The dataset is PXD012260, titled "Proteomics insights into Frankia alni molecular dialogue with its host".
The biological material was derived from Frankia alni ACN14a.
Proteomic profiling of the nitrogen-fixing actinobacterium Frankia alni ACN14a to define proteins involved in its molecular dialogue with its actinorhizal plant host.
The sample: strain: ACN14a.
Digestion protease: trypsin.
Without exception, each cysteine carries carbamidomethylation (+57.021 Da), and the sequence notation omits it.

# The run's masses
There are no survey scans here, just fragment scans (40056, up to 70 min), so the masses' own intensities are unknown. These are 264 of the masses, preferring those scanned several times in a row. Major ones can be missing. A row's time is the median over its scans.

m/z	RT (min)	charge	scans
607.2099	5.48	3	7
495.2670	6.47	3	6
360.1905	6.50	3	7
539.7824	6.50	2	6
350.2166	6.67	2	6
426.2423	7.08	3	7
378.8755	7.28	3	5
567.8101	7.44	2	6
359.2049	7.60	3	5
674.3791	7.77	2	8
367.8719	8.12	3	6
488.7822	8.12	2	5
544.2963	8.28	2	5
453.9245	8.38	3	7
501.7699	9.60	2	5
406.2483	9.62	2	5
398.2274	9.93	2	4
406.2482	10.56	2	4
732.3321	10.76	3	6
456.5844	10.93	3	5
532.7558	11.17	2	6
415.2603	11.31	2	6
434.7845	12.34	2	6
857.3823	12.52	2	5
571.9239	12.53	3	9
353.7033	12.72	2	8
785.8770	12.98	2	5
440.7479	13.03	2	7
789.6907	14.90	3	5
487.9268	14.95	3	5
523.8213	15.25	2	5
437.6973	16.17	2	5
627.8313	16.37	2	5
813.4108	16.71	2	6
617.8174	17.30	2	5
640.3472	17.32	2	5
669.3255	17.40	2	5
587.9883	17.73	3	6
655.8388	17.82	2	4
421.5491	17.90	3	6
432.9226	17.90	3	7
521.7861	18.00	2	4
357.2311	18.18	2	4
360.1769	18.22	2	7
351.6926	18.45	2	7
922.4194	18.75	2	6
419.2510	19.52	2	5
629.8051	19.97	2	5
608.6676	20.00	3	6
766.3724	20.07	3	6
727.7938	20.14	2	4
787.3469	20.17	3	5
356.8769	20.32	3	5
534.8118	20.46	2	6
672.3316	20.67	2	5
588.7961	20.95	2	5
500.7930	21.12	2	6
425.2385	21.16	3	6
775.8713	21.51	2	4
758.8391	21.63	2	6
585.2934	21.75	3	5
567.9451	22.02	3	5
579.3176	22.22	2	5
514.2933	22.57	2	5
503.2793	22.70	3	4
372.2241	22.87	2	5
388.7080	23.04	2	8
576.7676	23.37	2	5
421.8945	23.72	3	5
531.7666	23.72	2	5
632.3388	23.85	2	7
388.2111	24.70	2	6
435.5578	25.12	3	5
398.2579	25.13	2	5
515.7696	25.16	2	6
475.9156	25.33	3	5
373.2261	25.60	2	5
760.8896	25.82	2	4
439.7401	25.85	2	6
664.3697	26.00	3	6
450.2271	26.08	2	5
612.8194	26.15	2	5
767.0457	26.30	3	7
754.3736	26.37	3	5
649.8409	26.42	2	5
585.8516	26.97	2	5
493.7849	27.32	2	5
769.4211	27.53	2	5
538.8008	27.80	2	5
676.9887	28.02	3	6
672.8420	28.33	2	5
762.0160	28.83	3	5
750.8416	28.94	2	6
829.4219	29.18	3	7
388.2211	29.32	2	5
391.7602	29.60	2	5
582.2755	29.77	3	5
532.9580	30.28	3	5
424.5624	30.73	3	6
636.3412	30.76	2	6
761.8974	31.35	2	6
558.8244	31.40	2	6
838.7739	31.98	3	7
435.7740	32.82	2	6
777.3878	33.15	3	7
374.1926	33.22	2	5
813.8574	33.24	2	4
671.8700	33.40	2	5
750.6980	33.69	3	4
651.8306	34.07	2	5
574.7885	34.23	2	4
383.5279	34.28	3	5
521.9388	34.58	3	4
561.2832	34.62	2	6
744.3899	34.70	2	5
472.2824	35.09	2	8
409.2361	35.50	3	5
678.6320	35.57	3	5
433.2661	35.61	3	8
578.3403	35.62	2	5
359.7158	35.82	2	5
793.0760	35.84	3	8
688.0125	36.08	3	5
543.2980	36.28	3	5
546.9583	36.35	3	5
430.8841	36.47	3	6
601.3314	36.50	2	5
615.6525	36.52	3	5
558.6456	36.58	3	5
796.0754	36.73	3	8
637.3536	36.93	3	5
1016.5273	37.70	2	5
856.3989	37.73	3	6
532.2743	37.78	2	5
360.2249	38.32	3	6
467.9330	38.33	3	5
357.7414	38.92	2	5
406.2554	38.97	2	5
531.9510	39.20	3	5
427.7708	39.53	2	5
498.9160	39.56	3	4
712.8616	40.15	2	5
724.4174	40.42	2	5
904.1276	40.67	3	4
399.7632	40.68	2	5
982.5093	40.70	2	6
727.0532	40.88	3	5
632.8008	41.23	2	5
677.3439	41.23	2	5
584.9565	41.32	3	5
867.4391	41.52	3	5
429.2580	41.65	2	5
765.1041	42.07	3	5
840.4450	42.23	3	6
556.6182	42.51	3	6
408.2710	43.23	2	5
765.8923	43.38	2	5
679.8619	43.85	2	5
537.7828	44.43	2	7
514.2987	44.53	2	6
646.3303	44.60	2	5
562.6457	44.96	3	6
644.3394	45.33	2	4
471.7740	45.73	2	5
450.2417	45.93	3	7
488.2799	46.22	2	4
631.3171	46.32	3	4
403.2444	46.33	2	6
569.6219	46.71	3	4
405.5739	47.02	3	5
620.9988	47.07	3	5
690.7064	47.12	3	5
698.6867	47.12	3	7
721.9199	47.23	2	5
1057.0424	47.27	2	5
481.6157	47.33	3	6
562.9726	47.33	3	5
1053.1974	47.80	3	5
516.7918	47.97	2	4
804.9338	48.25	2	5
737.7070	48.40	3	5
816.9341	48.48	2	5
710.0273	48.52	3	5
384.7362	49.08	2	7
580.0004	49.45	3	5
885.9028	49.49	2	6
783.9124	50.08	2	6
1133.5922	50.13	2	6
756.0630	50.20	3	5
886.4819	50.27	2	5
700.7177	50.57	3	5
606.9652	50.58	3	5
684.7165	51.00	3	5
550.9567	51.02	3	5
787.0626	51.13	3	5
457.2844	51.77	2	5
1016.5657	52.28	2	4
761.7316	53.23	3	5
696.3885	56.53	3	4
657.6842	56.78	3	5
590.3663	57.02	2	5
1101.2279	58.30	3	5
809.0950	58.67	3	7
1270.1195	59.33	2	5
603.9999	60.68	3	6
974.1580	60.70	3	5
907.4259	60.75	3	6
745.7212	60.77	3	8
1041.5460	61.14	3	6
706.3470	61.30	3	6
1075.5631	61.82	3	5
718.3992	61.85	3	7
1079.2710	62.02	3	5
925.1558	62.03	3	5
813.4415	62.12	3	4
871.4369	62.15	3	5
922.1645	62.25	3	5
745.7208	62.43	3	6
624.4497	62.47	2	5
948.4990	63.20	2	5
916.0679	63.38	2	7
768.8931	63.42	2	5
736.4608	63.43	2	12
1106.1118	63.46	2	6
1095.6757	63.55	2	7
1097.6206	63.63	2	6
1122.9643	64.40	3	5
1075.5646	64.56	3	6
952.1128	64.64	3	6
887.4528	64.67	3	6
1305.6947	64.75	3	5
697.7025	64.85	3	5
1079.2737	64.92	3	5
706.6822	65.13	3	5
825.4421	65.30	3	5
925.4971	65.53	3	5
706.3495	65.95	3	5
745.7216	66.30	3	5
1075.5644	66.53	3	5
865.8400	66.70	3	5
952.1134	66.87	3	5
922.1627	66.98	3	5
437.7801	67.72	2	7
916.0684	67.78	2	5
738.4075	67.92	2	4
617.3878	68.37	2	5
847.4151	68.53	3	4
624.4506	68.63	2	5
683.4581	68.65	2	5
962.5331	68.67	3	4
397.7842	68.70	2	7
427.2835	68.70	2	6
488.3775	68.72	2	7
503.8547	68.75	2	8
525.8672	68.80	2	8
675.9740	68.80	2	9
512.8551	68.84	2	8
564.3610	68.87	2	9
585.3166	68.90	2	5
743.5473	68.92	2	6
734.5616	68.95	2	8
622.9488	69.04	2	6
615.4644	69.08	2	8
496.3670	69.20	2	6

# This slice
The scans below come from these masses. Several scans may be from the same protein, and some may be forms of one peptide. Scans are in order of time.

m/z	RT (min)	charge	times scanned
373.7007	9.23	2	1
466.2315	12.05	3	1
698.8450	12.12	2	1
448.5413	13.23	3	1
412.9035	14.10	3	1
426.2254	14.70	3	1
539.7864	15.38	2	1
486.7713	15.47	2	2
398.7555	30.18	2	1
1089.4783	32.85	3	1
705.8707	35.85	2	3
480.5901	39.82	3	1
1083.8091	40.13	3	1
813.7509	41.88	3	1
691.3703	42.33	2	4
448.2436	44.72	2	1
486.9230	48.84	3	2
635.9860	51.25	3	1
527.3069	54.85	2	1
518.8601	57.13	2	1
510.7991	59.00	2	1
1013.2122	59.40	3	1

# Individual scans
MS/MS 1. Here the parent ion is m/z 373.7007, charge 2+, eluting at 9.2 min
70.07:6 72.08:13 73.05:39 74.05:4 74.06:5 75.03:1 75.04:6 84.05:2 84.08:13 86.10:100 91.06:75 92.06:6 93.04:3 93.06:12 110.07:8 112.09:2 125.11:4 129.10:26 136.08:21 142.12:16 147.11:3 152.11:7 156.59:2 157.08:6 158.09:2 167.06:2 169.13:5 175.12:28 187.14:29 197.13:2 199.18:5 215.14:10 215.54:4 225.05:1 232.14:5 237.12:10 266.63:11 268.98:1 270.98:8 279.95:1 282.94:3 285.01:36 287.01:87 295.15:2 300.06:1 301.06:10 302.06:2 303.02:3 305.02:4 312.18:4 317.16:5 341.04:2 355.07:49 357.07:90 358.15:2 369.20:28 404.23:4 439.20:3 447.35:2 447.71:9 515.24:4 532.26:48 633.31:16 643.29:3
Peptide matches:
- TLGWGGR (likely)
Peaks accounted for: {"175.12": "y1", "232.14": "y2", "532.26": "y5", "266.63": "y5^2+", "215.14": "b2", "158.09": "y1-NH3", "515.24": "y5-NH3", "197.13": "b2-H2O", "74.06": "a1", "187.14": "a2", "358.15": "int(GWGG)", "86.10": "L/I immonium", "112.09": "R-NH3 immonium"}

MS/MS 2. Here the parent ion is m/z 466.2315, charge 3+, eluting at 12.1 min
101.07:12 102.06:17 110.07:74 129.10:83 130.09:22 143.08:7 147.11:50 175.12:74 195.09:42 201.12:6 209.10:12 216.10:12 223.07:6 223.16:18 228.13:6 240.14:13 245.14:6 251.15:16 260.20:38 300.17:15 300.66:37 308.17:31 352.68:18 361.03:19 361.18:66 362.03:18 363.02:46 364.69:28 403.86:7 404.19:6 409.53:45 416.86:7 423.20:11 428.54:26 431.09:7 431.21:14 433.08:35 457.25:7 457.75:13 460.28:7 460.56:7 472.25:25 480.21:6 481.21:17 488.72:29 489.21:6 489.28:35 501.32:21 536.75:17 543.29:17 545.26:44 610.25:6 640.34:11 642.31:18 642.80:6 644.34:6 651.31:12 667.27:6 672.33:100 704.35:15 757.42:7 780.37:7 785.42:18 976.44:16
Peptide matches:
- LGHLDDEQKADR (near certain)
Peaks accounted for: {"175.12": "y1", "361.18": "y3", "489.28": "y4", "245.14": "y4^2+", "431.21": "y7^2+", "976.44": "y8", "488.72": "y8^2+", "545.26": "y9^2+", "409.53": "y10^3+", "642.31": "y11^2+", "428.54": "y11^3+", "308.17": "b3", "651.31": "b6", "780.37": "b7", "472.25": "y4-NH3", "300.17": "y5-H2O^2+", "300.66": "y5-NH3^2+", "364.69": "y6-H2O^2+", "480.21": "y8-NH3^2+", "536.75": "y9-NH3^2+", "460.56": "parent-NH3^3+", "457.25": "int(EQKA)", "481.21": "int(HLDD)", "101.07": "Q immonium", "102.06": "E immonium", "110.07": "H immonium"}
Probably co-isolated: RVTDAEIK (2+), giving y1 147.11, y2 260.20, y4 460.28, b5 543.29, b6 672.33, b7 785.42

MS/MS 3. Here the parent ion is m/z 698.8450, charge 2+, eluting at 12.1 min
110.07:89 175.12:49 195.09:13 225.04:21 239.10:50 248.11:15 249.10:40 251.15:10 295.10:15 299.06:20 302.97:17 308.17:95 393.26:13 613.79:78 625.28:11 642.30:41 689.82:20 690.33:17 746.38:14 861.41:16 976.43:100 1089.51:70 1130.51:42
The same neutral mass as scan 2, at another charge and at about the same time. Shared peaks include scan 2's b3, y1, y8 and y11^2+.
Peptide matches:
- LGHLDDEQKADR (near certain)
Peaks accounted for: {"175.12": "y1", "746.38": "y6", "861.41": "y7", "976.43": "y8", "1089.51": "y9", "613.79": "y10^2+", "642.30": "y11^2+", "308.17": "b3", "690.33": "parent-NH3^2+", "195.09": "int(GH)", "251.15": "int(HL)", "110.07": "H immonium"}

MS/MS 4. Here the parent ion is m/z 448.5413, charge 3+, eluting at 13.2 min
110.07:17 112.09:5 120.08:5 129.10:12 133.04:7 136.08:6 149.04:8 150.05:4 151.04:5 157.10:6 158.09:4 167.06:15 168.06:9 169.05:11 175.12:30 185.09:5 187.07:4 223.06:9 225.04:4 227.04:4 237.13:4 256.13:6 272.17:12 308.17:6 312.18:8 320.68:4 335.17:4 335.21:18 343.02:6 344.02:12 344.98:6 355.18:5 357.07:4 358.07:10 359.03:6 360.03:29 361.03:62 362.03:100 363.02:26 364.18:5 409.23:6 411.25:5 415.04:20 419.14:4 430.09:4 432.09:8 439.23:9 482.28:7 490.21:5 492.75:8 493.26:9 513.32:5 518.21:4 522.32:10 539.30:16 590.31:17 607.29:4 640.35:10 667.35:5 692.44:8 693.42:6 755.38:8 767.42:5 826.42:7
Peptide matches:
- CGGSGVADTGAVHR (near certain)
Peaks accounted for: {"175.12": "y1", "312.18": "y2", "411.25": "y3", "482.28": "y4", "539.30": "y5", "640.35": "y6", "320.68": "y6^2+", "755.38": "y7", "826.42": "y8", "419.14": "b5", "518.21": "b6", "158.09": "y1-NH3", "133.04": "a1", "490.21": "a6", "110.07": "H immonium", "112.09": "R-NH3 immonium"}

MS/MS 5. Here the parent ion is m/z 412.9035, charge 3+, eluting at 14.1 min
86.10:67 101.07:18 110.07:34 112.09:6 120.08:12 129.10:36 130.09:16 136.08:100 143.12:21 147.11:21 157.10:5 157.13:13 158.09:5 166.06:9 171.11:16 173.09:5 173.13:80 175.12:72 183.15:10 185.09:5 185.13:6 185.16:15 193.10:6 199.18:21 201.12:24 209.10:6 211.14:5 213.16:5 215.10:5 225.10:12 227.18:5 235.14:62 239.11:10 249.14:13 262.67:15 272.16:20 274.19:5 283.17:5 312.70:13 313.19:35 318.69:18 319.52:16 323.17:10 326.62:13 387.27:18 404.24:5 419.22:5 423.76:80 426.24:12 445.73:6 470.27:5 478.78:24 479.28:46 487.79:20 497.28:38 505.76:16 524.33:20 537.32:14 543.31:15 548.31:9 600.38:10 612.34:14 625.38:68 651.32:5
Peptide matches:
- YVQPIAPHRR (near certain)
Peaks accounted for: {"175.12": "y1", "283.17": "y4^2+", "318.69": "y5^2+", "423.76": "y7^2+", "487.79": "y8^2+", "537.32": "y9^2+", "158.09": "y1-NH3", "548.31": "y4-NH3", "479.28": "y8-NH3^2+", "235.14": "a2", "157.13": "int(IA-CO)", "183.15": "int(PI-CO)", "185.13": "int(IA)", "211.14": "int(PI)", "86.10": "L/I immonium", "101.07": "Q immonium", "110.07": "H immonium", "112.09": "R-NH3 immonium", "136.08": "Y immonium"}

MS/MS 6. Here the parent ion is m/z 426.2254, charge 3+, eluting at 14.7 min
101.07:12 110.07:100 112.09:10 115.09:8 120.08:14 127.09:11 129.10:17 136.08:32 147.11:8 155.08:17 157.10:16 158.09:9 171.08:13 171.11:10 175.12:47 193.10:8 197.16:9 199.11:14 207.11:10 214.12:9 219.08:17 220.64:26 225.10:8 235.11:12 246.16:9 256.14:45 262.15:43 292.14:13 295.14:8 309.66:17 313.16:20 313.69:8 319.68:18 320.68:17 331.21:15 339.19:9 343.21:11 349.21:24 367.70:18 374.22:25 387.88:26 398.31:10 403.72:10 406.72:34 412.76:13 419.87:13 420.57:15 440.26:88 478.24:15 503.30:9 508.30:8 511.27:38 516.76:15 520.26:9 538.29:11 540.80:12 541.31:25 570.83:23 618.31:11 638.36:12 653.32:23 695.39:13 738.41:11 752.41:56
Peptide matches:
- DFRPHIHQAR (near certain)
Peaks accounted for: {"175.12": "y1", "246.16": "y2", "374.22": "y3", "511.27": "y4", "256.14": "y4^2+", "387.88": "y9^3+", "653.32": "b5", "158.09": "y1-NH3", "235.11": "a2", "538.29": "int(FRPH)", "101.07": "Q immonium", "110.07": "H immonium", "112.09": "R-NH3 immonium", "120.08": "F immonium"}

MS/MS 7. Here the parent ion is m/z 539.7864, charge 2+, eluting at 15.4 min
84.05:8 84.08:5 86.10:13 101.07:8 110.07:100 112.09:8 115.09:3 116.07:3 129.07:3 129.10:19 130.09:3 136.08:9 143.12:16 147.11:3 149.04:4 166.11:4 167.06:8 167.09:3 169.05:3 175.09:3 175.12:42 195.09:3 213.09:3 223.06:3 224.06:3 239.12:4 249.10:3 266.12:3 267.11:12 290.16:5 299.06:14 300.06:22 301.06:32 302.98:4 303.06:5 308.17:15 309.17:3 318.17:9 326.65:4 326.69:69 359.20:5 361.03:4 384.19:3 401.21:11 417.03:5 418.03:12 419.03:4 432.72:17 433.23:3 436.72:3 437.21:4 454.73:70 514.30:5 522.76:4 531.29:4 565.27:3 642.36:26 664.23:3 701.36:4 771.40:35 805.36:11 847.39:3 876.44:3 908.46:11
Peptide matches:
- AVHEQLPER (near certain)
Peaks accounted for: {"175.12": "y1", "401.21": "y3", "514.30": "y4", "642.36": "y5", "771.40": "y6", "908.46": "y7", "454.73": "y7^2+", "308.17": "b3", "437.21": "b4", "565.27": "b5", "384.19": "y3-NH3", "290.16": "b3-H2O", "143.12": "a2", "239.12": "int(HE-CO)", "249.10": "int(HE-H2O)", "267.11": "int(HE)", "84.05": "E-H2O immonium", "86.10": "L/I immonium", "101.07": "Q immonium", "110.07": "H immonium", "112.09": "R-NH3 immonium"}

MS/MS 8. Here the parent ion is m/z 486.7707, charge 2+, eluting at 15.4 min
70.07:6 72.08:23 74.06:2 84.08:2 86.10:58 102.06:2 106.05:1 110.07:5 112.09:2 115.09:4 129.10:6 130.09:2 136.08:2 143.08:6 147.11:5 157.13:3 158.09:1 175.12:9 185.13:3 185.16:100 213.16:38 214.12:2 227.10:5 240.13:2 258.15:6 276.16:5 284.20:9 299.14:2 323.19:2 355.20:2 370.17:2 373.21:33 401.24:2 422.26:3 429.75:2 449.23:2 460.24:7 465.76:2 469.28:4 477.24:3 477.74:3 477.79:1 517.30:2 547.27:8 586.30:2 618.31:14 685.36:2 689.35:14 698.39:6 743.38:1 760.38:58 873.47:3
Peptide matches:
- VIAAASSPEK (near certain)
Peaks accounted for: {"147.11": "y1", "276.16": "y2", "373.21": "y3", "460.24": "y4", "547.27": "y5", "618.31": "y6", "689.35": "y7", "760.38": "y8", "873.47": "y9", "213.16": "b2", "284.20": "b3", "129.10": "y1-H2O", "130.09": "y1-NH3", "258.15": "y2-H2O", "355.20": "y3-H2O", "185.16": "a2", "115.09": "int(AA-CO)", "143.08": "int(AA)", "157.13": "int(IA-CO)", "185.13": "int(IA)", "214.12": "int(AAA)", "227.10": "int(PE)", "70.07": "P immonium", "72.08": "V immonium", "84.08": "K-NH3 immonium", "86.10": "L/I immonium", "102.06": "E immonium"}

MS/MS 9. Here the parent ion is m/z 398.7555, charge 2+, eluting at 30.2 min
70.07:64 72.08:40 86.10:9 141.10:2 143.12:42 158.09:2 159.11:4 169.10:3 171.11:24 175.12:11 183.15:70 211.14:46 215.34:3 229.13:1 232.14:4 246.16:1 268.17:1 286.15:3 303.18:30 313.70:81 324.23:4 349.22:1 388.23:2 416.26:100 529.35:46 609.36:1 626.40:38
Peptide matches:
- VAPLIGAR (near certain)
Peaks accounted for: {"175.12": "y1", "246.16": "y2", "303.18": "y3", "416.26": "y4", "529.35": "y5", "626.40": "y6", "313.70": "y6^2+", "349.22": "y7^2+", "171.11": "b2", "268.17": "b3", "158.09": "y1-NH3", "229.13": "y2-NH3", "286.15": "y3-NH3", "143.12": "a2", "141.10": "int(AP-CO)", "169.10": "int(AP)", "183.15": "int(PL-CO)", "211.14": "int(PL)", "324.23": "int(PLI)", "70.07": "P immonium", "72.08": "V immonium", "86.10": "L/I immonium"}

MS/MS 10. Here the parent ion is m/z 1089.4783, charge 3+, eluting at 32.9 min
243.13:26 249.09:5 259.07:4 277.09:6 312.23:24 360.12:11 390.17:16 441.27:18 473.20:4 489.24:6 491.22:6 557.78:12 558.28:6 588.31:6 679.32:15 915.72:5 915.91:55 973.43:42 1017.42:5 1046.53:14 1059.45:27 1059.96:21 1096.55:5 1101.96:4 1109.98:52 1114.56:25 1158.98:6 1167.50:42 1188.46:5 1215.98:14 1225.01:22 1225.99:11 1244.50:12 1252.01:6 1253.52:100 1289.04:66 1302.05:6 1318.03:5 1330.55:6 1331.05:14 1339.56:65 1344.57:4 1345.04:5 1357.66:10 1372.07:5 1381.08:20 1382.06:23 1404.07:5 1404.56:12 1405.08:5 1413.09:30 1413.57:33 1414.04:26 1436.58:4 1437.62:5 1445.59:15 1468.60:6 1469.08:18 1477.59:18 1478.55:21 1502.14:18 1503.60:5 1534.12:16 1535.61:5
Peptide matches:
- VVLEM(ox)TAGDDTGDDTAGEDQDRRPGSAGEIDG with an M+1 precursor (very likely)
Peaks accounted for: {"1114.56": "y11", "557.78": "y11^2+", "1357.66": "y13", "679.32": "y13^2+", "915.91": "y18^2+", "973.43": "y19^2+", "1059.45": "y21^2+", "1109.98": "y22^2+", "1167.50": "y23^2+", "1225.01": "y24^2+", "1253.52": "y25^2+", "1289.04": "y26^2+", "1339.56": "y27^2+", "1413.09": "y28^2+", "1477.59": "y29^2+", "1534.12": "y30^2+", "312.23": "b3", "441.27": "b4", "588.31": "b5", "1096.55": "y11-H2O", "1158.98": "y23-NH3^2+", "1215.98": "y24-H2O^2+", "1244.50": "y25-H2O^2+", "1330.55": "y27-H2O^2+", "1331.05": "y27-NH3^2+", "1381.08": "y28-CH4SO^2+", "1404.07": "y28-H2O^2+", "1404.56": "y28-NH3^2+", "1445.59": "y29-CH4SO^2+", "1468.60": "y29-H2O^2+", "1469.08": "y29-NH3^2+", "1502.14": "y30-CH4SO^2+", "1344.57": "b26-NH3^2+", "243.13": "int(LE)", "249.09": "int(M(ox)T)", "259.07": "int(EM(ox)-H2O)", "277.09": "int(EM(ox))", "390.17": "int(LEM(ox))", "489.24": "int(VLEM(ox))", "491.22": "int(LEM(ox)T)"}

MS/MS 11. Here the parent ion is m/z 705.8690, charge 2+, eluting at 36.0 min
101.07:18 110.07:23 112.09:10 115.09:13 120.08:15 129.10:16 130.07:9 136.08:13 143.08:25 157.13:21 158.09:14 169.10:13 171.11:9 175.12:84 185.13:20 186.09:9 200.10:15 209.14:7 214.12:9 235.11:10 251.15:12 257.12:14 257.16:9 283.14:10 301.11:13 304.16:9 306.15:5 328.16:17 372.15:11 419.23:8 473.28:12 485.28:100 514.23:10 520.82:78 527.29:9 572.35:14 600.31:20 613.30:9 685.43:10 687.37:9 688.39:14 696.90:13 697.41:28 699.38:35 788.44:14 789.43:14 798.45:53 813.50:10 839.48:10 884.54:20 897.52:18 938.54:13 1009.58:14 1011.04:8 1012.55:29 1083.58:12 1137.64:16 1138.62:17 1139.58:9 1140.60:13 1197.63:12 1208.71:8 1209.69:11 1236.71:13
Peptide matches:
- AAAGGADVVVDPVGGR (near certain)
Peaks accounted for: {"175.12": "y1", "485.28": "y5", "600.31": "y6", "699.38": "y7", "798.45": "y8", "897.52": "y9", "1012.55": "y10", "1083.58": "y11", "1140.60": "y12", "1197.63": "y13", "143.08": "b2", "214.12": "b3", "328.16": "b5", "514.23": "b7", "613.30": "b8", "158.09": "y1-NH3", "115.09": "a2", "186.09": "int(AGG)", "200.10": "int(AAG)", "257.12": "int(AAGG)", "301.11": "int(GGAD)", "112.09": "R-NH3 immonium"}

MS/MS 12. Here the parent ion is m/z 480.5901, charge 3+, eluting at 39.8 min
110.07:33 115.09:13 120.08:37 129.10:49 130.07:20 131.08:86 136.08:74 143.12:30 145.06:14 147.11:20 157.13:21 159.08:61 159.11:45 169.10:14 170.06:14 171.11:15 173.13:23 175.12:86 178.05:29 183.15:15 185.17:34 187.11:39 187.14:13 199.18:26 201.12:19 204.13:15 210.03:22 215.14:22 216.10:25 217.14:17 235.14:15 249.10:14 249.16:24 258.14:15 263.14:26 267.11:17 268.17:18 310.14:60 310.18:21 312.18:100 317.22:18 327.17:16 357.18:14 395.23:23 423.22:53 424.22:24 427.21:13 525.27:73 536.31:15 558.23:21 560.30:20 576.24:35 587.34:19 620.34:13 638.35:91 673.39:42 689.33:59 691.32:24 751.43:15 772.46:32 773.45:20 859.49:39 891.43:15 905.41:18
Peptide matches:
- EHPPDILLTNYK (near certain)
Peaks accounted for: {"147.11": "y1", "310.18": "y2", "424.22": "y3", "525.27": "y4", "263.14": "y4^2+", "638.35": "y5", "751.43": "y6", "267.11": "b2", "576.24": "b5", "689.33": "b6", "129.10": "y1-H2O", "620.34": "y5-H2O", "249.10": "b2-H2O", "558.23": "b5-H2O", "310.14": "int(PPD)", "423.22": "int(PPDI)", "536.31": "int(PPDIL)", "110.07": "H immonium", "136.08": "Y immonium"}
Probably co-isolated: VSVLQDIGK (2+), giving b2 187.11, y2 204.13, y3 317.22, y5 560.30, y6 673.39, y7 772.46, y8 859.49

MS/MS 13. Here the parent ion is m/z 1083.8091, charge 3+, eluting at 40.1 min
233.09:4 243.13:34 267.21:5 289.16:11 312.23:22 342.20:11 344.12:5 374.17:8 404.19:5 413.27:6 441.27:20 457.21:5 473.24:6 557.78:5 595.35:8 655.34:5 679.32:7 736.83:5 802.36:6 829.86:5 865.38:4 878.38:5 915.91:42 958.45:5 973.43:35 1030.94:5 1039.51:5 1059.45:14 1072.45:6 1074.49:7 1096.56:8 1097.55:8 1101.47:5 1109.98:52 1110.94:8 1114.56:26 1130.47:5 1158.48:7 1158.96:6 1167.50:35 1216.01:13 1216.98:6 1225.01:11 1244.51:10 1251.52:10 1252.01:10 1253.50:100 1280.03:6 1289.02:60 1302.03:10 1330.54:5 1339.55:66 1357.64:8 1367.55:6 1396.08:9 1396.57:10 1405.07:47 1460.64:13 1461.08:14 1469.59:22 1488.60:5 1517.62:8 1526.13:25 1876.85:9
Peptide matches:
- VVLEMTAGDDTGDDTAGEDQDRRPGSAGEIDG (near certain)
Peaks accounted for: {"802.36": "y9", "958.45": "y10", "1114.56": "y11", "557.78": "y11^2+", "1357.64": "y13", "679.32": "y13^2+", "736.83": "y14^2+", "829.86": "y16^2+", "865.38": "y17^2+", "915.91": "y18^2+", "973.43": "y19^2+", "1030.94": "y20^2+", "1059.45": "y21^2+", "1109.98": "y22^2+", "1167.50": "y23^2+", "1225.01": "y24^2+", "1253.50": "y25^2+", "1289.02": "y26^2+", "1339.55": "y27^2+", "1405.07": "y28^2+", "1469.59": "y29^2+", "1526.13": "y30^2+", "312.23": "b3", "441.27": "b4", "1096.56": "y11-H2O", "1097.55": "y11-NH3", "1101.47": "y22-NH3^2+", "1158.48": "y23-H2O^2+", "1158.96": "y23-NH3^2+", "1244.51": "y25-H2O^2+", "1280.03": "y26-H2O^2+", "1330.54": "y27-H2O^2+", "1396.08": "y28-H2O^2+", "1396.57": "y28-NH3^2+", "1461.08": "y29-NH3^2+", "1517.62": "y30-NH3^2+", "655.34": "b6-H2O", "1216.01": "b23-NH3^2+", "413.27": "a4", "233.09": "int(MT)", "243.13": "int(LE)", "342.20": "int(VLE)", "374.17": "int(LEM)", "473.24": "int(VLEM)"}

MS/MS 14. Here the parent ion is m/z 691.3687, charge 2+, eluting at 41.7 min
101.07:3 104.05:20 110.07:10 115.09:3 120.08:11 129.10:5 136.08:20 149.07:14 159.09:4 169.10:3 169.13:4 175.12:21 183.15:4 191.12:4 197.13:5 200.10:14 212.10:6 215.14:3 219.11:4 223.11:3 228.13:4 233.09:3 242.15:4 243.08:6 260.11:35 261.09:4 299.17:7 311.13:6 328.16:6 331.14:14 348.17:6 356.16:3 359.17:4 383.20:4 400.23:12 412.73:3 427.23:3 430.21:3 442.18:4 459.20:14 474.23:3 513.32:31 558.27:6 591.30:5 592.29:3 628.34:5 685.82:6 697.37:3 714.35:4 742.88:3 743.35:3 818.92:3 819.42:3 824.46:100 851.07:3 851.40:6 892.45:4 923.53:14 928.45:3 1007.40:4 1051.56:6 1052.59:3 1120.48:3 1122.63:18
Peptide matches:
- MQAQVPVDLPAGR (near certain)
Peaks accounted for: {"175.12": "y1", "400.23": "y4", "513.32": "y5", "628.34": "y6", "824.46": "y8", "412.73": "y8^2+", "923.53": "y9", "1122.63": "y11", "260.11": "b2", "331.14": "b3", "459.20": "b4", "558.27": "b5", "383.20": "y4-NH3", "243.08": "b2-NH3", "442.18": "b4-NH3", "851.40": "b8-H2O", "169.10": "int(PA)", "169.13": "int(VP-CO)", "197.13": "int(VP)", "200.10": "int(QA)", "228.13": "int(QV)", "299.17": "int(AQV)", "328.16": "int(QAQ)", "427.23": "int(QAQV)", "101.07": "Q immonium", "104.05": "M immonium"}

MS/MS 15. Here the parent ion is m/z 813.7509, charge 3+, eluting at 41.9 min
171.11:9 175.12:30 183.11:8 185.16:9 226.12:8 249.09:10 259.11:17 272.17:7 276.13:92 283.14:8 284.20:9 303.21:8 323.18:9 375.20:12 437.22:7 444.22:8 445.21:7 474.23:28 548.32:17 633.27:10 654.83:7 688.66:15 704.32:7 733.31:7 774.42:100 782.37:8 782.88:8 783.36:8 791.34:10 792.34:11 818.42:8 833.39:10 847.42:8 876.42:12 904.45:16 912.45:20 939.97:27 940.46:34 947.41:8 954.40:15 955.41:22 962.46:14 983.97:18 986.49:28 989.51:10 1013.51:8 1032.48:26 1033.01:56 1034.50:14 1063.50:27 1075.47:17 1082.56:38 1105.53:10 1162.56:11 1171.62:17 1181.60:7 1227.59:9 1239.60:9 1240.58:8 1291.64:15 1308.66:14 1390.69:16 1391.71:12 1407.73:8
Peptide matches:
- FQVSVAGDEVVHGKPDPEPYLR (near certain)
Peaks accounted for: {"175.12": "y1", "548.32": "y4", "774.42": "y6", "986.49": "y8", "1171.62": "y10", "1308.66": "y11", "654.83": "y11^2+", "1407.73": "y12", "818.42": "y14^2+", "904.45": "y16^2+", "939.97": "y17^2+", "989.51": "y18^2+", "1033.01": "y19^2+", "1082.56": "y20^2+", "276.13": "b2", "375.20": "b3", "1032.48": "b10", "1291.64": "y11-NH3", "1390.69": "y12-NH3", "259.11": "b2-NH3", "444.22": "b4-H2O", "445.21": "b4-NH3", "171.11": "int(VA)", "323.18": "int(HGK)"}

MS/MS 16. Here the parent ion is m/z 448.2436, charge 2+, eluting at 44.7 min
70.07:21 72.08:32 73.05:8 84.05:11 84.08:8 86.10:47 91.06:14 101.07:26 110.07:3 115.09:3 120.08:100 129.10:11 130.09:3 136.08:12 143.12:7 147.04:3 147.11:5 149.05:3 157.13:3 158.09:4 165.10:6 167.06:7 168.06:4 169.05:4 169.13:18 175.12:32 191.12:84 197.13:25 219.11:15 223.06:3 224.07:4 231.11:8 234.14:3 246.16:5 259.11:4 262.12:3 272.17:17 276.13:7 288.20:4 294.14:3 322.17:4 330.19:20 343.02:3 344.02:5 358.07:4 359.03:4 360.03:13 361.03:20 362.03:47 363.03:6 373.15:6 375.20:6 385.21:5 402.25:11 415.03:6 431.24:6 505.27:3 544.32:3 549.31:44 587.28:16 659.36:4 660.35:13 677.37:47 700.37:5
Peptide matches:
- AFQFNLR (near certain)
Peaks accounted for: {"175.12": "y1", "288.20": "y2", "402.25": "y3", "549.31": "y4", "677.37": "y5", "219.11": "b2", "158.09": "y1-NH3", "660.35": "y5-NH3", "191.12": "a2", "262.12": "int(FN)", "276.13": "int(FQ)", "84.05": "Q-NH3 immonium", "86.10": "L/I immonium", "101.07": "Q immonium", "120.08": "F immonium"}

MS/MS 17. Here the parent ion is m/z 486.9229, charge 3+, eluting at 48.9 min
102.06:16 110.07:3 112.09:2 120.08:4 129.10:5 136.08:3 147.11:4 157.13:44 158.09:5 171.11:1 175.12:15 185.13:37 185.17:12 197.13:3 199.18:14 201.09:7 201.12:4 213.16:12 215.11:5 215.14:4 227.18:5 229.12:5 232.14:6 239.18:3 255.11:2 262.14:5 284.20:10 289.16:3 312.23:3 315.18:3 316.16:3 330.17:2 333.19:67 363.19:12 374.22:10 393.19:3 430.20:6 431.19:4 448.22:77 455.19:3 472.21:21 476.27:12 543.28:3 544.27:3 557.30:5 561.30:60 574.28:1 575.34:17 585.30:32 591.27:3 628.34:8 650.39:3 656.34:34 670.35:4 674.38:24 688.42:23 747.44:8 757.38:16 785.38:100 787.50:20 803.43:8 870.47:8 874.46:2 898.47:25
Peptide matches:
- DRAELAELLDTGR (near certain)
Peaks accounted for: {"175.12": "y1", "232.14": "y2", "333.19": "y3", "448.22": "y4", "561.30": "y5", "674.38": "y6", "803.43": "y7", "874.46": "y8", "472.21": "b4", "585.30": "b5", "656.34": "b6", "785.38": "b7", "393.19": "b7^2+", "898.47": "b8", "158.09": "y1-NH3", "215.11": "y2-NH3", "316.16": "y3-NH3", "430.20": "y4-H2O", "431.19": "y4-NH3", "543.28": "y5-H2O", "544.27": "y5-NH3", "255.11": "b2-NH3", "455.19": "b4-NH3", "315.18": "a3", "557.30": "a5", "628.34": "a6", "757.38": "a7", "870.47": "a8", "199.18": "int(LL-CO)", "201.09": "int(AE)", "201.12": "int(LD-CO)", "227.18": "int(LL)", "229.12": "int(LD)", "330.17": "int(LDT)", "102.06": "E immonium", "112.09": "R-NH3 immonium"}
Probably co-isolated: ALVLVLTDK (2+), giving y1 147.11, b2 185.13, y2 262.14, b3 284.20, y3 363.19, y4 476.27, y5 575.34, y6 688.42

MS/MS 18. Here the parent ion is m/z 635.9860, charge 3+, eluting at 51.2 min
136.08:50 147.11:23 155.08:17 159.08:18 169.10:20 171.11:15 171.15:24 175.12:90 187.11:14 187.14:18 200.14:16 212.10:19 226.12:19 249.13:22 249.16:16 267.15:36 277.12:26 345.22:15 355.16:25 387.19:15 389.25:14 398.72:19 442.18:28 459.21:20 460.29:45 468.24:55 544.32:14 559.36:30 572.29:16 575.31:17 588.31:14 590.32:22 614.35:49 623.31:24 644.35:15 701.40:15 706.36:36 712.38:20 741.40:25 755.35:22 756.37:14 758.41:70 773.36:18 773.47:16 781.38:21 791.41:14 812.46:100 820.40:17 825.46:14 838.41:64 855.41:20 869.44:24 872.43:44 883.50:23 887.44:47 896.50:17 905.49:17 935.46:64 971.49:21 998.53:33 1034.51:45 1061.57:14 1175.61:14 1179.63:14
Peptide matches:
- YLVLHDMVPGGTGYLDR (very likely)
Peaks accounted for: {"175.12": "y1", "623.31": "y5", "781.38": "y7", "838.41": "y8", "935.46": "y9", "468.24": "y9^2+", "1034.51": "y10", "741.40": "b6", "872.43": "b7", "971.49": "b8", "706.36": "y6-H2O", "820.40": "y8-H2O", "249.16": "a2", "212.10": "int(PGG)", "136.08": "Y immonium"}
Probably co-isolated: QVCALSNVFEGSPQELK (3+), giving y1 147.11, b5 572.29, y5 614.35, y7 758.41, b7 773.36, y8 887.44

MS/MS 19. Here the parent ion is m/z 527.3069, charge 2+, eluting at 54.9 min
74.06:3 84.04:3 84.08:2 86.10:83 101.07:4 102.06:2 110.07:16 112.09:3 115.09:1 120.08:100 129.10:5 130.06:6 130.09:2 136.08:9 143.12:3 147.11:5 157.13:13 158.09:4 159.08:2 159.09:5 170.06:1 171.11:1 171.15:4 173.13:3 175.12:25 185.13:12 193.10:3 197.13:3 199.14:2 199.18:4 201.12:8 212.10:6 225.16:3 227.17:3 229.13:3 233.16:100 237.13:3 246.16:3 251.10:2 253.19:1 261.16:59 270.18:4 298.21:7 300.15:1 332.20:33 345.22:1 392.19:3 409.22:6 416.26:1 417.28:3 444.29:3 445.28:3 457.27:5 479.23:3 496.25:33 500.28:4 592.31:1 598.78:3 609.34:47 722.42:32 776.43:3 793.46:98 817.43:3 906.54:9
Peptide matches:
- FLALLSYAR (near certain)
Peaks accounted for: {"175.12": "y1", "246.16": "y2", "409.22": "y3", "496.25": "y4", "609.34": "y5", "722.42": "y6", "793.46": "y7", "906.54": "y8", "261.16": "b2", "332.20": "b3", "445.28": "b4", "158.09": "y1-NH3", "229.13": "y2-NH3", "392.19": "y3-NH3", "479.23": "y4-NH3", "592.31": "y5-NH3", "776.43": "y7-NH3", "233.16": "a2", "417.28": "a4", "157.13": "int(LA-CO)", "173.13": "int(LS-CO)", "185.13": "int(LA)", "199.18": "int(LL-CO)", "201.12": "int(LS)", "227.17": "int(LL)", "251.10": "int(SY)", "298.21": "int(LAL)", "86.10": "L/I immonium", "112.09": "R-NH3 immonium", "120.08": "F immonium", "136.08": "Y immonium"}

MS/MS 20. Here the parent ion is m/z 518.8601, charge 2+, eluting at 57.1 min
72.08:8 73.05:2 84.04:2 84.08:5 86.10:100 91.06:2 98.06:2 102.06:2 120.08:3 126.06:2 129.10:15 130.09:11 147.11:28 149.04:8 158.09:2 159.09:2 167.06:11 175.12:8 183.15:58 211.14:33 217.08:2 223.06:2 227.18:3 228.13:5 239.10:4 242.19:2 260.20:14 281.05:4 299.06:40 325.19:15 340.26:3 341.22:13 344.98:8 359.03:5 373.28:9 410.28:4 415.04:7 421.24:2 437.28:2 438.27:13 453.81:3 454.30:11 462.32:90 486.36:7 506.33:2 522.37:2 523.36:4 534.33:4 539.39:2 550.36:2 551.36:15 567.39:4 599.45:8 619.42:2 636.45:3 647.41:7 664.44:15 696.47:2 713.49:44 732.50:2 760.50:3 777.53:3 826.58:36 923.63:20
Peptide matches:
- IPLNLLLLK (near certain)
Peaks accounted for: {"147.11": "y1", "260.20": "y2", "373.28": "y3", "486.36": "y4", "599.45": "y5", "713.49": "y6", "826.58": "y7", "923.63": "y8", "462.32": "y8^2+", "211.14": "b2", "438.27": "b4", "551.36": "b5", "664.44": "b6", "777.53": "b7", "129.10": "y1-H2O", "130.09": "y1-NH3", "242.19": "y2-H2O", "696.47": "y6-NH3", "453.81": "y8-NH3^2+", "421.24": "b4-NH3", "534.33": "b5-NH3", "647.41": "b6-NH3", "760.50": "b7-NH3", "183.15": "a2", "523.36": "a5", "636.45": "a6", "227.18": "int(LL)", "228.13": "int(LN)", "325.19": "int(PLN)", "340.26": "int(LLL)", "341.22": "int(LNL)", "454.30": "int(LNLL)", "84.08": "K-NH3 immonium", "86.10": "L/I immonium"}

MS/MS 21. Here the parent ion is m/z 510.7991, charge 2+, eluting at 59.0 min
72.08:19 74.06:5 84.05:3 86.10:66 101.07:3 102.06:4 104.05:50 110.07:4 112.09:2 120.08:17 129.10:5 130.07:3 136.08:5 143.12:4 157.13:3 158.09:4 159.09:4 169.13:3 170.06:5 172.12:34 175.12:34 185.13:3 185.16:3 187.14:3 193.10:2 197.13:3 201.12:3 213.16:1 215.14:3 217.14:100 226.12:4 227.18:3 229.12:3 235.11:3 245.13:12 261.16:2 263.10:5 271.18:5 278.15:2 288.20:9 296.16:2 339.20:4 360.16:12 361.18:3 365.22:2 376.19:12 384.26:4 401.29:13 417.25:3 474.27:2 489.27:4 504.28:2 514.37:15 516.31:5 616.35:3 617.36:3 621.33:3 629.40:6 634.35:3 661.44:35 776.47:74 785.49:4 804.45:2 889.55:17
Peptide matches:
- MLDFLLLR (near certain)
Peaks accounted for: {"175.12": "y1", "288.20": "y2", "401.29": "y3", "514.37": "y4", "661.44": "y5", "776.47": "y6", "889.55": "y7", "245.13": "b2", "360.16": "b3", "158.09": "y1-NH3", "271.18": "y2-NH3", "384.26": "y3-NH3", "217.14": "a2", "201.12": "int(LD-CO)", "227.18": "int(LL)", "229.12": "int(LD)", "235.11": "int(DF-CO)", "261.16": "int(FL)", "263.10": "int(DF)", "376.19": "int(LDF)", "489.27": "int(LDFL)", "86.10": "L/I immonium", "104.05": "M immonium", "112.09": "R-NH3 immonium", "120.08": "F immonium"}

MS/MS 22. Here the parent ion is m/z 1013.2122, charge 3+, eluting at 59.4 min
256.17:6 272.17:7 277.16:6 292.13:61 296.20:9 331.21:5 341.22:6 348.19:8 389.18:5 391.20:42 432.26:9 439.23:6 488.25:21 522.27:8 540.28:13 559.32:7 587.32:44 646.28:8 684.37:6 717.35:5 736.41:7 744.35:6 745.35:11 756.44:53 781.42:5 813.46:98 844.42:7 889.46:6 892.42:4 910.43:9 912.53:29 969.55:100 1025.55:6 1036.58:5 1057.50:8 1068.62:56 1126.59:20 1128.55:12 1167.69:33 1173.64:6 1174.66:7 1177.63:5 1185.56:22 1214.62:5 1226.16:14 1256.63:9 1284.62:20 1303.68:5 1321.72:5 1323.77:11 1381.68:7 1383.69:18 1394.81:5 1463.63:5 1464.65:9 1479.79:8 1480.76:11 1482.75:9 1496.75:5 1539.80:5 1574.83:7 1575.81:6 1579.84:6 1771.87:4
Peptide matches:
- YQVPVPPPFTPGSEFAGVVVGVGPQVTGVR (near certain)
Peaks accounted for: {"331.21": "y3", "432.26": "y4", "756.44": "y7", "813.46": "y8", "912.53": "y9", "969.55": "y10", "1068.62": "y11", "1167.69": "y12", "1323.77": "y14", "1394.81": "y15", "1177.63": "y24^2+", "1226.16": "y25^2+", "292.13": "b2", "391.20": "b3", "488.25": "b4", "587.32": "b5", "684.37": "b6", "781.42": "b7", "1025.55": "b9", "1126.59": "b10", "1496.75": "b14", "1771.87": "b17", "559.32": "a5", "256.17": "int(GVV)", "296.20": "int(VPV)", "439.23": "int(PPPF)", "540.28": "int(PPPFT)"}

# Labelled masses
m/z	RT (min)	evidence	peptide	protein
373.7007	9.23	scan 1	TLGWGGR (uncertain)	Quinone oxidoreductase (Q0RPC7), if the peptide is right
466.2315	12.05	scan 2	LGHLDDEQKADR	Helicase (Q0RC74)
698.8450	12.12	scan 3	LGHLDDEQKADR	Helicase (Q0RC74)
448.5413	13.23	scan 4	CGGSGVADTGAVHR	Helicase (Q0RC74)
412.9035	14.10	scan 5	YVQPIAPHRR	Helicase (Q0RC74)
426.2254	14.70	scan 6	DFRPHIHQAR	Helicase (Q0RC74)
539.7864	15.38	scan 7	AVHEQLPER	Helicase (Q0RC74)
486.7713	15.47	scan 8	VIAAASSPEK	Quinone oxidoreductase (Q0RPC7)
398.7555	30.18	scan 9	VAPLIGAR	Quinone oxidoreductase (Q0RPC7)
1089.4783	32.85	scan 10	VVLEM(ox)TAGDDTGDDTAGEDQDRRPGSAGEIDG with an M+1 precursor	Quinone oxidoreductase (Q0RPC7)
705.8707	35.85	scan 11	AAAGGADVVVDPVGGR	Quinone oxidoreductase (Q0RPC7)
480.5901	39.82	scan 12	EHPPDILLTNYK	Helicase (Q0RC74)
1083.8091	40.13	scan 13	VVLEMTAGDDTGDDTAGEDQDRRPGSAGEIDG	Quinone oxidoreductase (Q0RPC7)
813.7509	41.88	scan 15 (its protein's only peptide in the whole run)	FQVSVAGDEVVHGKPDPEPYLR	Phosphatase (Q0RJT3) (rests on one peptide)
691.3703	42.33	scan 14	MQAQVPVDLPAGR	Helicase (Q0RC74)
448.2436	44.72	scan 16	AFQFNLR	Helicase (Q0RC74)
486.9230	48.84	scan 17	DRAELAELLDTGR	Quinone oxidoreductase (Q0RPC7)
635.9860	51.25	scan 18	YLVLHDMVPGGTGYLDR	Helicase (Q0RC74)
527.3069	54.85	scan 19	FLALLSYAR	Helicase (Q0RC74)
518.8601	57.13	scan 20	IPLNLLLLK	Quinone oxidoreductase (Q0RPC7)
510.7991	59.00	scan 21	MLDFLLLR	Helicase (Q0RC74)
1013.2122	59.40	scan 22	YQVPVPPPFTPGSEFAGVVVGVGPQVTGVR	Quinone oxidoreductase (Q0RPC7)

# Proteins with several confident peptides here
- Scans 2, 3, 4, 5, 6, 7, 12, 14, 16, 18, 19 and 21: 11 peptides of Helicase (FRAAL6330, Q0RC74). These scans cover residues 73-82, 191-210, 445-453, 655-661, 765-773, 942-951, 1226-1237, 1368-1381, 1577-1593 and 1727-1739 of its 2144 residues.
- Scans 8, 9, 10, 11, 13, 17, 20 and 22: 7 peptides of Quinone oxidoreductase (FRAAL1956, Q0RPC7). These scans cover residues 13-42, 129-138, 164-179, 207-215, 238-258 and 280-311 of its 311 residues. Scan 1 may belong here too.